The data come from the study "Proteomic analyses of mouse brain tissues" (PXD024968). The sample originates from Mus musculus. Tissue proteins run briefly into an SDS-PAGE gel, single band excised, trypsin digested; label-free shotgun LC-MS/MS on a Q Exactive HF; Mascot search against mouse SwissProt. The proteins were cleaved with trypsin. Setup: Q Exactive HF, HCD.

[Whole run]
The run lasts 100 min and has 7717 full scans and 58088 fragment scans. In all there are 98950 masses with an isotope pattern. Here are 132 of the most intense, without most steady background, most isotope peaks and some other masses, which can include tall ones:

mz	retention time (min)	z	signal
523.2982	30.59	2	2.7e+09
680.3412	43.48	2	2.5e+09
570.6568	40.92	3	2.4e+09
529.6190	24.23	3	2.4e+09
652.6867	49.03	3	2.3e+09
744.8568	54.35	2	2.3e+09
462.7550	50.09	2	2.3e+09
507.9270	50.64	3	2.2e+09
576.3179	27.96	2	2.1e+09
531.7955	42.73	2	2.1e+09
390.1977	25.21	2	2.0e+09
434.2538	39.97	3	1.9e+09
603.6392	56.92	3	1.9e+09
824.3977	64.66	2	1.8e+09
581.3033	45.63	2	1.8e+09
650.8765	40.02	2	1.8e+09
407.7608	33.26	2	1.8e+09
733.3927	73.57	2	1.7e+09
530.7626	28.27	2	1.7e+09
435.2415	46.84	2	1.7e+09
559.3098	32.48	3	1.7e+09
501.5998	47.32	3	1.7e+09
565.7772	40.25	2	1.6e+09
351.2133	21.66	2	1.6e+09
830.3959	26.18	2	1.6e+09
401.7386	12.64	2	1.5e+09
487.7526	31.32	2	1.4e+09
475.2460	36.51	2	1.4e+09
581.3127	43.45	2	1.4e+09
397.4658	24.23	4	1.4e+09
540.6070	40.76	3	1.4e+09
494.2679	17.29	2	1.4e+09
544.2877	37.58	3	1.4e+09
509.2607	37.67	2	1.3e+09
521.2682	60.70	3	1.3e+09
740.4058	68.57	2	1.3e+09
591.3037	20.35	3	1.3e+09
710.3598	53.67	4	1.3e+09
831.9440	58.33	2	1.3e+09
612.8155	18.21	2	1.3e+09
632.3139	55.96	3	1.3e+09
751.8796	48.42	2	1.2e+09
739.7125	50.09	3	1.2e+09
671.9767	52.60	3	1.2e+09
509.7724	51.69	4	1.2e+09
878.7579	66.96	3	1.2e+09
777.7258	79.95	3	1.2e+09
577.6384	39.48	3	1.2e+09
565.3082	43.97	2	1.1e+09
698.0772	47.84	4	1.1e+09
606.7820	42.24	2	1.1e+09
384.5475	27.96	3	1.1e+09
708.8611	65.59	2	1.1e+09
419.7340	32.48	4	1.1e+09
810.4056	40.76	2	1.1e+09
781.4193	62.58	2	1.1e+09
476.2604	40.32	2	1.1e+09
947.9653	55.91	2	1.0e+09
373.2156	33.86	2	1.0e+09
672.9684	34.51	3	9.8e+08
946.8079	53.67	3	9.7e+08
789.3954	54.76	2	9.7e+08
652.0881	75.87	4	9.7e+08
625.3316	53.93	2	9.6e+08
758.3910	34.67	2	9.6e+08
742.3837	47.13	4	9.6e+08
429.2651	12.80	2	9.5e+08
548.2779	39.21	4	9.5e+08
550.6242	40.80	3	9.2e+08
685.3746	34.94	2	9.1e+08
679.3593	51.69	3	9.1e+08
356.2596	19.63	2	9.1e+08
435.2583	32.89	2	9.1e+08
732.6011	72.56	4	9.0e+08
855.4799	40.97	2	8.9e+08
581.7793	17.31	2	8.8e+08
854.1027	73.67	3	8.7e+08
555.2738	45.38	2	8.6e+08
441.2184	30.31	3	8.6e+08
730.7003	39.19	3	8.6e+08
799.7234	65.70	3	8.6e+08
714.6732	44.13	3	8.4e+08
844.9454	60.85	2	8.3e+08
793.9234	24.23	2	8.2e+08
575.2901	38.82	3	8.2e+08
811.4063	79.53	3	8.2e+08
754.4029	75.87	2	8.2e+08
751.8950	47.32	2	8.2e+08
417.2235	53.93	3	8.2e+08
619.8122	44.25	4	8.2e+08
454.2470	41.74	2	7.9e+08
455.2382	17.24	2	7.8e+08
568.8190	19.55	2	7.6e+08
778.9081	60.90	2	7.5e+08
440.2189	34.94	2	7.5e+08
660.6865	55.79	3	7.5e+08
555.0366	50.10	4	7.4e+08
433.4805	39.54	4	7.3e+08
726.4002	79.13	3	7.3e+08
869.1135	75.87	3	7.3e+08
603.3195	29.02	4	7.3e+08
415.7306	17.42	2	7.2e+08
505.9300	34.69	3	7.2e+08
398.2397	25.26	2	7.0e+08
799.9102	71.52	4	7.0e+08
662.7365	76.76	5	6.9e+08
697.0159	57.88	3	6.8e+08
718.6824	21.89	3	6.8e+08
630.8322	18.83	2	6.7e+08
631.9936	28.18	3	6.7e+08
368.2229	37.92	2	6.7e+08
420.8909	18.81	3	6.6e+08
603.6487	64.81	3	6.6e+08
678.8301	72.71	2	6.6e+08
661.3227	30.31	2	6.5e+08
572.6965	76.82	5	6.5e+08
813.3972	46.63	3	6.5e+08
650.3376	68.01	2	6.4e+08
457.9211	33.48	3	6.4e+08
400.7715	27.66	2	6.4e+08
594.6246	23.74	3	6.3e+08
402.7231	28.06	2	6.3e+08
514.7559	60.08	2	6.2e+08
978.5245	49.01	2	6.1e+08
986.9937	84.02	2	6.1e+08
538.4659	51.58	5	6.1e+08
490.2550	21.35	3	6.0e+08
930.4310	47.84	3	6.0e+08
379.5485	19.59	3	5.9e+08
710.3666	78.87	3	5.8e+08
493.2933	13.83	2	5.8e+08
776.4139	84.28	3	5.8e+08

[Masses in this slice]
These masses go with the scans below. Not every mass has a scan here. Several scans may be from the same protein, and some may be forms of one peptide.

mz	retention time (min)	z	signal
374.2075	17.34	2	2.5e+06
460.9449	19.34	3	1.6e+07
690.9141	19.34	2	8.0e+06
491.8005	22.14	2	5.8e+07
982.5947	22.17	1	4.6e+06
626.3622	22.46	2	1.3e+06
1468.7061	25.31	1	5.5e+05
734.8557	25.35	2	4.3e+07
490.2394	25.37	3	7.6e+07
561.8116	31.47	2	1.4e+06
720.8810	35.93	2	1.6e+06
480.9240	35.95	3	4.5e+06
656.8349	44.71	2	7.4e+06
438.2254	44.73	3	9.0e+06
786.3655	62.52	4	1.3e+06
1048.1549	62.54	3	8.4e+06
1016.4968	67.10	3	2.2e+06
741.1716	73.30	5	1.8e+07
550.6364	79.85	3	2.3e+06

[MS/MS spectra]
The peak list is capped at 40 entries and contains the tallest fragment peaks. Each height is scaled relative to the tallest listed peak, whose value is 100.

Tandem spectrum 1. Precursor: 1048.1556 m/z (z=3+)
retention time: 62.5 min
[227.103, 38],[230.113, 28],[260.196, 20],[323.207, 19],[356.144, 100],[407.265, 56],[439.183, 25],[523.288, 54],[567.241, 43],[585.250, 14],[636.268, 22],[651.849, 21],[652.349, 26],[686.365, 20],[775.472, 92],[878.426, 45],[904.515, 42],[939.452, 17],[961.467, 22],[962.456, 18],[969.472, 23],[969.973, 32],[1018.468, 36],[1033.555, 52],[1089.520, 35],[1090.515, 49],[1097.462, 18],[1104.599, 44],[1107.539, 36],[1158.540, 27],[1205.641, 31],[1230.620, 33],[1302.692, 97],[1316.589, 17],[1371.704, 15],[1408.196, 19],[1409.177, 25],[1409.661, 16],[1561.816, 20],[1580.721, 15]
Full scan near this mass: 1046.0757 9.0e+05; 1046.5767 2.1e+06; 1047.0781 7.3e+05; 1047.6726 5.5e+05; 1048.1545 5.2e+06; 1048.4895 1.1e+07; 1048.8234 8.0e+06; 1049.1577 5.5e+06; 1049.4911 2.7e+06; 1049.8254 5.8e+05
Assignments: [(227.103, "internal PE"), (230.113, "b2+"), (260.196, "y2+"), (323.207, "internal PPK"), (356.144, "internal PEE"), (407.265, "y3+"), (439.183, "b4-NH3+"), (523.288, "internal PPKEA"), (567.241, "b5-H2O+"), (585.250, "b5+"), (651.849, "y12++"), (652.349, "y12++ M+1"), (686.365, "y13-H3PO4++"), (775.472, "y7+"), (904.515, "y8+"), (969.472, "y18-H3PO4++"), (969.973, "y18-H3PO4++ M+1"), (1018.468, "y18++"), (1033.555, "y9+"), (1089.520, "b10-H2O+"), (1104.599, "y10+"), (1107.539, "b10+"), (1205.641, "y11+"), (1230.620, "y23-H3PO4++"), (1302.692, "y12+"), (1371.704, "y13-H3PO4+"), (1408.196, "y26-H3PO4++"), (1580.721, "y14-NH3+")]
ID: QTPEEPPKEAPPEDQS(+79.97)PTAEEPTGIFLK
Probability: 0.90
Source protein: Myosin-binding protein C, fast-type (Mybpc2, Q5XKE0)

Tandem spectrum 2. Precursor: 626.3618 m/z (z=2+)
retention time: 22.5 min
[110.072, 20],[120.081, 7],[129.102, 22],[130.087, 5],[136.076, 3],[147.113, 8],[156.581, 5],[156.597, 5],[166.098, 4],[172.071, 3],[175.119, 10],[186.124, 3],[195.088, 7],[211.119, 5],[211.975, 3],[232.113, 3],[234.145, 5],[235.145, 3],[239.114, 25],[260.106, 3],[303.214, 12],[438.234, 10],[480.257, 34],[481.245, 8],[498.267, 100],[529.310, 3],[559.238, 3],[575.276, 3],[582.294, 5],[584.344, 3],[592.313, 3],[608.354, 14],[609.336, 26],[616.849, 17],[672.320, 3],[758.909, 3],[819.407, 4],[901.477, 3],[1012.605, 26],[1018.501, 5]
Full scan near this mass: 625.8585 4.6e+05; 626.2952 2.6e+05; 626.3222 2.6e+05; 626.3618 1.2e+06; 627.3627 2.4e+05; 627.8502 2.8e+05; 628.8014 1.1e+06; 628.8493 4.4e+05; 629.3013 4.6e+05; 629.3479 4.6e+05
Assignments: [(110.072, "imm(H)"), (129.102, "y1-H2O+"), (130.087, "y1-NH3+"), (147.113, "y1+"), (211.119, "a2+"), (239.114, "b2+"), (616.849, "precursor-H2O++"), (901.477, "b8-H2O+"), (1012.605, "y9+")]
ID: HTPVLELEGKK as its M+1 isotope
Probability: 0.40
Source protein: Adenylyl cyclase-associated protein 2 (Cap2, Q9CYT6), if the peptide is right

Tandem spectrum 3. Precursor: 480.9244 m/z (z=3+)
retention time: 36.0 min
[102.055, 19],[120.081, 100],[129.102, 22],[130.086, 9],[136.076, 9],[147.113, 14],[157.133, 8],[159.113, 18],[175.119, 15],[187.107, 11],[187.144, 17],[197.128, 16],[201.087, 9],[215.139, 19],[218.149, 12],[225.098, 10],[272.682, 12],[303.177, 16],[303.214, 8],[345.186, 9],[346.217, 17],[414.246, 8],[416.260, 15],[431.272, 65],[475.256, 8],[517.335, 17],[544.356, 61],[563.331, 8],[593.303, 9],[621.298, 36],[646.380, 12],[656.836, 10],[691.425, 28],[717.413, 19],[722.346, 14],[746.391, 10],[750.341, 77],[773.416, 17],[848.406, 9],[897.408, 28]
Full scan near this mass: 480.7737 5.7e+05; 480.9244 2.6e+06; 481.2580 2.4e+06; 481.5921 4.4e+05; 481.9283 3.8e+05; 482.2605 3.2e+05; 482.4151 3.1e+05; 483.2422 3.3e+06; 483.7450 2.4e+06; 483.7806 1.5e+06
Assignments: [(102.055, "imm(E)"), (120.081, "imm(F)"), (129.102, "y1-H2O+"), (130.086, "y1-NH3+"), (147.113, "y1+"), (272.682, "y4++"), (303.214, "y2+"), (345.186, "b3+"), (346.217, "y5++"), (414.246, "y3-NH3+"), (431.272, "y3+"), (475.256, "y7++"), (544.356, "y4+"), (593.303, "a5+"), (621.298, "b5+"), (691.425, "y5+"), (722.346, "a6+"), (750.341, "b6+"), (897.408, "b7+")]
ID: STRFEEFLQRK
Probability: 0.99
Source protein: 2-oxoglutarate dehydrogenase complex component E1 (Ogdh, Q60597)

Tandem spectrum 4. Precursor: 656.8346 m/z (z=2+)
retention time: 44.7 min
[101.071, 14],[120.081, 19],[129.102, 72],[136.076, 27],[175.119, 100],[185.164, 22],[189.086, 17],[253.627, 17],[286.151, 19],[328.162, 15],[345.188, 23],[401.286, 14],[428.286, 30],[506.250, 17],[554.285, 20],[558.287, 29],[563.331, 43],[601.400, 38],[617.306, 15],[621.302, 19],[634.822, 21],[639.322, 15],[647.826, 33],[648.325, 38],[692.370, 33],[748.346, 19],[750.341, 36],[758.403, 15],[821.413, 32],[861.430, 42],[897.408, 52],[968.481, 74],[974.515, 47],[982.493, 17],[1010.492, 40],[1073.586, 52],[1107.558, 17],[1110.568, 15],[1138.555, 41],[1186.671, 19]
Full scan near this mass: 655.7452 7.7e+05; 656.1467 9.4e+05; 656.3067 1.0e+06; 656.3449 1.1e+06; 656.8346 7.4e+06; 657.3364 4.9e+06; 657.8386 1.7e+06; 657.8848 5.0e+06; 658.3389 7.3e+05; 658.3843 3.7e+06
Against scan 3, this peptide measures about 128.10 Da lighter. Shared peaks include scan 3's b3+, b5+, b6+ and b7+. Shifted by that mass: that scan's y2+ to 175.119 (y1+ here), y5+ to 563.331 (y4+ here).
Assignments: [(101.071, "imm(Q)"), (120.081, "imm(F)"), (175.119, "y1+"), (189.086, "b2+"), (286.151, "y2-NH3+"), (328.162, "b3-NH3+"), (345.188, "b3+"), (554.285, "y8-NH3++"), (563.331, "y4+"), (621.302, "b5+"), (647.826, "precursor-H2O++"), (648.325, "precursor-NH3++"), (692.370, "y5+"), (750.341, "b6+"), (821.413, "y6+"), (897.408, "b7+"), (968.481, "y7+"), (982.493, "a8+"), (1010.492, "b8+"), (1107.558, "y8-NH3+"), (1138.555, "b9+")]
ID: STRFEEFLQR
Probability: 0.99
Source protein: 2-oxoglutarate dehydrogenase complex component E1 (Ogdh, Q60597)

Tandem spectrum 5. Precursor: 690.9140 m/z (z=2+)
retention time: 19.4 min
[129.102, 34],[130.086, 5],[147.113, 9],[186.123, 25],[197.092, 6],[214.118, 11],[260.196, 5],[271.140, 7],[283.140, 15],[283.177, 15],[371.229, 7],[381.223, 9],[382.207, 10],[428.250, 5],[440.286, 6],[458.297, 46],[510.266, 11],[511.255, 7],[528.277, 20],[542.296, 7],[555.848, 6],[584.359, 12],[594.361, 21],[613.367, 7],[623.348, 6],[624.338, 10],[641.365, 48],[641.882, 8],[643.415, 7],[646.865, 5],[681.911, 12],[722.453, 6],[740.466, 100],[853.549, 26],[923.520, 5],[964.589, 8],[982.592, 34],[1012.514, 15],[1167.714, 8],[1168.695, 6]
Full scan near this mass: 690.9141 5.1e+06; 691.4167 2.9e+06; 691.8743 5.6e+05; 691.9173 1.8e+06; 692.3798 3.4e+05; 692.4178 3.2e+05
Assignments: [(129.102, "y1-H2O+"), (130.086, "y1-NH3+"), (147.113, "y1+"), (186.123, "a2+"), (197.092, "b2-NH3+"), (214.118, "b2+"), (260.196, "y2+"), (271.140, "b3+"), (283.177, "internal PGK"), (371.229, "internal KEL"), (381.223, "b4-H2O+"), (382.207, "b4-NH3+"), (428.250, "internal GKEL"), (440.286, "y4-H2O+"), (458.297, "y4+"), (510.266, "b5-H2O+"), (511.255, "b5-NH3+"), (528.277, "b5+"), (555.848, "y10++"), (584.359, "y11++"), (594.361, "internal PGKPTI"), (613.367, "a6+"), (623.348, "b6-H2O+"), (624.338, "b6-NH3+"), (641.365, "b6+"), (643.415, "y6+"), (681.911, "precursor-H2O++"), (722.453, "y7-H2O+"), (740.466, "y7+"), (853.549, "y8+"), (964.589, "y9-H2O+"), (982.592, "y9+"), (1167.714, "y11+")]
ID: VNGKELPGKPTIK
Probability: 0.99
Source protein: Myosin-binding protein C, fast-type (Mybpc2, Q5XKE0)

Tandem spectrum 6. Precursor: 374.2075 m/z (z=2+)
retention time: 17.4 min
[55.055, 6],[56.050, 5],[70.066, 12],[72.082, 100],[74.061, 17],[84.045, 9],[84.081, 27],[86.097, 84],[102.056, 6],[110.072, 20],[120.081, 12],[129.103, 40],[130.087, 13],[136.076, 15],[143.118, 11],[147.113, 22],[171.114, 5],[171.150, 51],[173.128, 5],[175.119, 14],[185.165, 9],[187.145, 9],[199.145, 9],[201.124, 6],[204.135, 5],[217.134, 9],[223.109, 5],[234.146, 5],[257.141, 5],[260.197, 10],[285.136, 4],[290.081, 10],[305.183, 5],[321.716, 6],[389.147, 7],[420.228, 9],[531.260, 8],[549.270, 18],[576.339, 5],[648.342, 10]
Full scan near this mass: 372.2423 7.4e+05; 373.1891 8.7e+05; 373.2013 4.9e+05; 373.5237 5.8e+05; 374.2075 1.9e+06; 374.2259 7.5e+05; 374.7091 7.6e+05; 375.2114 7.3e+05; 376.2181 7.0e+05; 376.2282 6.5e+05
Assignments: [(70.066, "imm(P)"), (74.061, "a1+"), (84.081, "imm(K-NH3)"), (86.097, "imm(L/I)"), (129.103, "y1-H2O+"), (130.087, "y1-NH3+"), (147.113, "y1+"), (187.145, "a2+"), (204.135, "y2+"), (305.183, "y3+")]
ID: TIPMTGK
Probability: 0.90
Source protein: Protein TOPAZ1 (Topaz1, E5FYH1)

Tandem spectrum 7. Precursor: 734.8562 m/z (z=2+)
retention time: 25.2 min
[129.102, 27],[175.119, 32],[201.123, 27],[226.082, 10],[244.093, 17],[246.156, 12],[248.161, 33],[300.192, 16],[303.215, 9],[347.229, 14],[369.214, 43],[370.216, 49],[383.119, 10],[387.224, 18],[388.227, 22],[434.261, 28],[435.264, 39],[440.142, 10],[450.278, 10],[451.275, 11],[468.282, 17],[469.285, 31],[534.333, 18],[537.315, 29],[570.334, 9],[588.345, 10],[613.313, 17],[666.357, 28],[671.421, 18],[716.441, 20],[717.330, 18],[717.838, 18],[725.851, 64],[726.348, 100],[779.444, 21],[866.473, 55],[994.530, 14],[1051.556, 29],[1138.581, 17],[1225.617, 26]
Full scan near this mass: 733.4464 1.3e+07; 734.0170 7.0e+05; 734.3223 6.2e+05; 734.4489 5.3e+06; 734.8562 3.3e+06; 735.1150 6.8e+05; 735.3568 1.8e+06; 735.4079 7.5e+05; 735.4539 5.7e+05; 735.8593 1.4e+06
Assignments: [(175.119, "y1+"), (201.123, "internal SL"), (226.082, "b2-H2O+"), (244.093, "b2+"), (303.215, "y2+"), (450.278, "y3+"), (537.315, "y4+"), (613.313, "y11++"), (666.357, "y5+"), (725.851, "precursor-H2O++"), (726.348, "precursor-NH3++"), (779.444, "y6+"), (866.473, "y7+"), (994.530, "y8+"), (1051.556, "y9+"), (1138.581, "y10+"), (1225.617, "y11+")]
ID: QDSSGQSLESFKR
Probability: 0.99
Source protein: Myosin-binding protein C, fast-type (Mybpc2, Q5XKE0)

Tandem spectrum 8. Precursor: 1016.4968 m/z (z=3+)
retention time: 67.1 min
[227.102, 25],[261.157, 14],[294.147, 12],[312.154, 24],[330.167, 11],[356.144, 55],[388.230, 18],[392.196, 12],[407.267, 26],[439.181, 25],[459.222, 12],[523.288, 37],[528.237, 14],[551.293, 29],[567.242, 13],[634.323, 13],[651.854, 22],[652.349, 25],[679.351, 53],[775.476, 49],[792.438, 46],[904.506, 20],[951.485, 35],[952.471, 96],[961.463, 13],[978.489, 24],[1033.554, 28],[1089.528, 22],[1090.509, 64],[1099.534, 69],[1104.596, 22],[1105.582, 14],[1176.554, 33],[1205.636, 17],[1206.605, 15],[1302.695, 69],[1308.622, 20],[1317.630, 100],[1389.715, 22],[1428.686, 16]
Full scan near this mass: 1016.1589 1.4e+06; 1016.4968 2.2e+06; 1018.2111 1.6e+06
Assignments: [(227.102, "b2+"), (356.144, "b3+"), (1089.528, "y9+"), (1317.630, "y11+")]
ID: EPQ(+0.98)LAFHQRISFC(+57.02)LDIHNMSVKAM(+15.99)R as its M+2 isotope
Probability: 0.40
Alternative assignments: EPQLAFHQRISFC(+57.02)LDIHNMSVKAM(+15.99)R as its M+3 isotope 0.05
A deamidated peptide is hard to tell from a heavier isotope of the unmodified one.
Source protein: 26S proteasome non-ATPase regulatory subunit 3 (Psmd3, P14685), if the peptide is right

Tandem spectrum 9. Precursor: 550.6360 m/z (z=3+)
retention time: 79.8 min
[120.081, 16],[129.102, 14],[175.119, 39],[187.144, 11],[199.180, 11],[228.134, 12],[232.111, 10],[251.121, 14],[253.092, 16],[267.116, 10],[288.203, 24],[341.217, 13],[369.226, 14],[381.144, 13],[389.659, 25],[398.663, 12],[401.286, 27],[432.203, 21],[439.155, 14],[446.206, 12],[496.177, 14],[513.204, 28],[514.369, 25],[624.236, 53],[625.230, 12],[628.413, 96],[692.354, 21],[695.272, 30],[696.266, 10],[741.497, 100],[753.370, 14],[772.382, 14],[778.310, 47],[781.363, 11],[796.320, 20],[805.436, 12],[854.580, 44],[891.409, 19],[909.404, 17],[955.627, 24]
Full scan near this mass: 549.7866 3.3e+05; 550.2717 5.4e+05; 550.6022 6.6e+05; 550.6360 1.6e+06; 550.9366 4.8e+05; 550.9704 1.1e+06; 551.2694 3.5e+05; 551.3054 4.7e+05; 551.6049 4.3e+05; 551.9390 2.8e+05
Assignments: [(175.119, "y1+"), (228.134, "internal LN"), (253.092, "b2+"), (288.203, "y2+"), (341.217, "internal LLN"), (389.659, "b8-H2O++"), (398.663, "b8++"), (401.286, "y3+"), (439.155, "b4+"), (496.177, "b5+"), (514.369, "y4+"), (624.236, "b6+"), (628.413, "y5+"), (695.272, "b7+"), (741.497, "y6+"), (778.310, "b8-H2O+"), (796.320, "b8+"), (854.580, "y7+"), (909.404, "b9+"), (955.627, "y8+")]
ID: HDADGQATLLNLLLR
Probability: 0.99
Source protein: 26S proteasome non-ATPase regulatory subunit 3 (Psmd3, P14685)

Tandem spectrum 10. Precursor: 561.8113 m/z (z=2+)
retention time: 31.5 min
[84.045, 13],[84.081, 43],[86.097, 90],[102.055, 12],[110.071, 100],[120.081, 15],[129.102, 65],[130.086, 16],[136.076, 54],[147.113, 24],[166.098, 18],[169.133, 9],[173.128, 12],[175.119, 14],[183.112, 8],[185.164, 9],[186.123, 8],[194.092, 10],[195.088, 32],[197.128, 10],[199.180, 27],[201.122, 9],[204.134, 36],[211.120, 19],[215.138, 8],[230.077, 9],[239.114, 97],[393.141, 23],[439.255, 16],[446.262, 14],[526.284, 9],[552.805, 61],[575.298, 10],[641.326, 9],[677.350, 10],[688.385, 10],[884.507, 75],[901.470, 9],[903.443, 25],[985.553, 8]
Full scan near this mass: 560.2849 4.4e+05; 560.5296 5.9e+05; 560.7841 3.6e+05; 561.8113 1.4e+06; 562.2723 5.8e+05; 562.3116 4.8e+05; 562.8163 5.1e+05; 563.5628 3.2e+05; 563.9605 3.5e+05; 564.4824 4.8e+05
Assignments: [(84.045, "imm(E-H2O)"), (84.081, "imm(K-NH3)"), (86.097, "imm(L/I)"), (102.055, "imm(E)"), (110.071, "imm(H)"), (129.102, "y1-H2O+"), (130.086, "y1-NH3+"), (147.113, "y1+"), (169.133, "internal PV-CO"), (186.123, "y2-H2O+"), (197.128, "internal PV"), (204.134, "y2+"), (211.120, "a2+"), (239.114, "b2+"), (439.255, "internal PVLE"), (446.262, "y4+"), (552.805, "precursor-H2O++"), (575.298, "y5+"), (688.385, "y6+"), (884.507, "y8+"), (901.470, "b8-H2O+"), (985.553, "y9+")]
ID: HTPVLELEGK
Probability: 0.99
Source protein: Adenylyl cyclase-associated protein 2 (Cap2, Q9CYT6)

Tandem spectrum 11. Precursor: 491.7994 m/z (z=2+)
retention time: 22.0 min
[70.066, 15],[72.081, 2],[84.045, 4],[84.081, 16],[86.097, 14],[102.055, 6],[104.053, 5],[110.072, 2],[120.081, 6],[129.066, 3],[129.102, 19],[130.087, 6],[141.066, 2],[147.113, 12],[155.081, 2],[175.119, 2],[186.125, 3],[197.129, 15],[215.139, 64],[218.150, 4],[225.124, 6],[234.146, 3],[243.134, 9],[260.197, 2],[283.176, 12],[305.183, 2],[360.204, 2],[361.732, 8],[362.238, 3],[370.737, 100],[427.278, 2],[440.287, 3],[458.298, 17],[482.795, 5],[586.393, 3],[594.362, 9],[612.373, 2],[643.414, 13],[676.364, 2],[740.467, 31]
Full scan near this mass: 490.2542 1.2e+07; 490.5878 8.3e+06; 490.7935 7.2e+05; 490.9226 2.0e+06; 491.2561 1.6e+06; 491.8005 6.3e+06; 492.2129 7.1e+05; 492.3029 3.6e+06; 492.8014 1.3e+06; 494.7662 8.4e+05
Against scan 5, the neutral mass is about 398.23 Da lighter. Shared peaks include that scan's y1+, y2+, y4+, y6+ and y7+. Shifted by that mass: that scan's b6+ to 243.134 (b2+ here).
Assignments: [(70.066, "imm(P)"), (84.045, "imm(E-H2O)"), (84.081, "imm(K-NH3)"), (86.097, "imm(L/I)"), (102.055, "a1+"), (129.102, "y1-H2O+"), (130.087, "y1-NH3+"), (147.113, "y1+"), (155.081, "internal PG"), (186.125, "internal GK"), (215.139, "a2+"), (225.124, "b2-H2O+"), (243.134, "b2+"), (260.197, "y2+"), (283.176, "internal PGK"), (361.732, "y7-H2O++"), (370.737, "y7++"), (427.278, "y8++"), (440.287, "y4-H2O+"), (458.298, "y4+"), (482.795, "precursor-H2O++"), (586.393, "y5+"), (594.362, "internal PGKPTI"), (643.414, "y6+"), (740.467, "y7+")]
ID: ELPGKPTIK
Probability: 0.99
Source protein: Myosin-binding protein C, fast-type (Mybpc2, Q5XKE0)

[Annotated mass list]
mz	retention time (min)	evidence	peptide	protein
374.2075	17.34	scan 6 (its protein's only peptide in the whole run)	TIPMTGK	Topaz1 (rests on one peptide)
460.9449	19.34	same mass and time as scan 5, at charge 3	VNGKELPGKPTIK	Mybpc2
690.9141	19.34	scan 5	VNGKELPGKPTIK	Mybpc2
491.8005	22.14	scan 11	ELPGKPTIK	Mybpc2
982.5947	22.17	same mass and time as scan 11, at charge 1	ELPGKPTIK	Mybpc2
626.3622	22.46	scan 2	HTPVLELEGKK as its M+1 isotope (only a guess)	Cap2, if the peptide is right
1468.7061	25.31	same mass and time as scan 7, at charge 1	QDSSGQSLESFKR	Mybpc2
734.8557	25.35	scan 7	QDSSGQSLESFKR	Mybpc2
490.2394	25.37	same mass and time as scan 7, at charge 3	QDSSGQSLESFKR	Mybpc2
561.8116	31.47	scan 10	HTPVLELEGK	Cap2
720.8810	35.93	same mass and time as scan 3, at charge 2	STRFEEFLQRK	Ogdh
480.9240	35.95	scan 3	STRFEEFLQRK	Ogdh
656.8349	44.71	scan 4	STRFEEFLQR	Ogdh
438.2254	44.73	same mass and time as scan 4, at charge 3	STRFEEFLQR	Ogdh
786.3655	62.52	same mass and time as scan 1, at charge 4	QTPEEPPKEAPPEDQS(+79.97)PTAEEPTGIFLK	Mybpc2
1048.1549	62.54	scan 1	QTPEEPPKEAPPEDQS(+79.97)PTAEEPTGIFLK	Mybpc2
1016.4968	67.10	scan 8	EPQ(+0.98)LAFHQRISFC(+57.02)LDIHNMSVKAM(+15.99)R as its M+2 isotope (only a guess)	Psmd3, if the peptide is right
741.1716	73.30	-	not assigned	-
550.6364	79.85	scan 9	HDADGQATLLNLLLR	Psmd3

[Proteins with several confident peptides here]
- Scans 1, 5, 7 and 11: 4 peptides of Myosin-binding protein C, fast-type (Mybpc2, Q5XKE0). These scans cover residues 25-52, 71-83 and 154-166 of its 1136 residues.
- Scans 3 and 4: 2 peptides of 2-oxoglutarate dehydrogenase complex component E1 (Ogdh, Q60597). These scans cover residues 261-271 of its 1023 residues.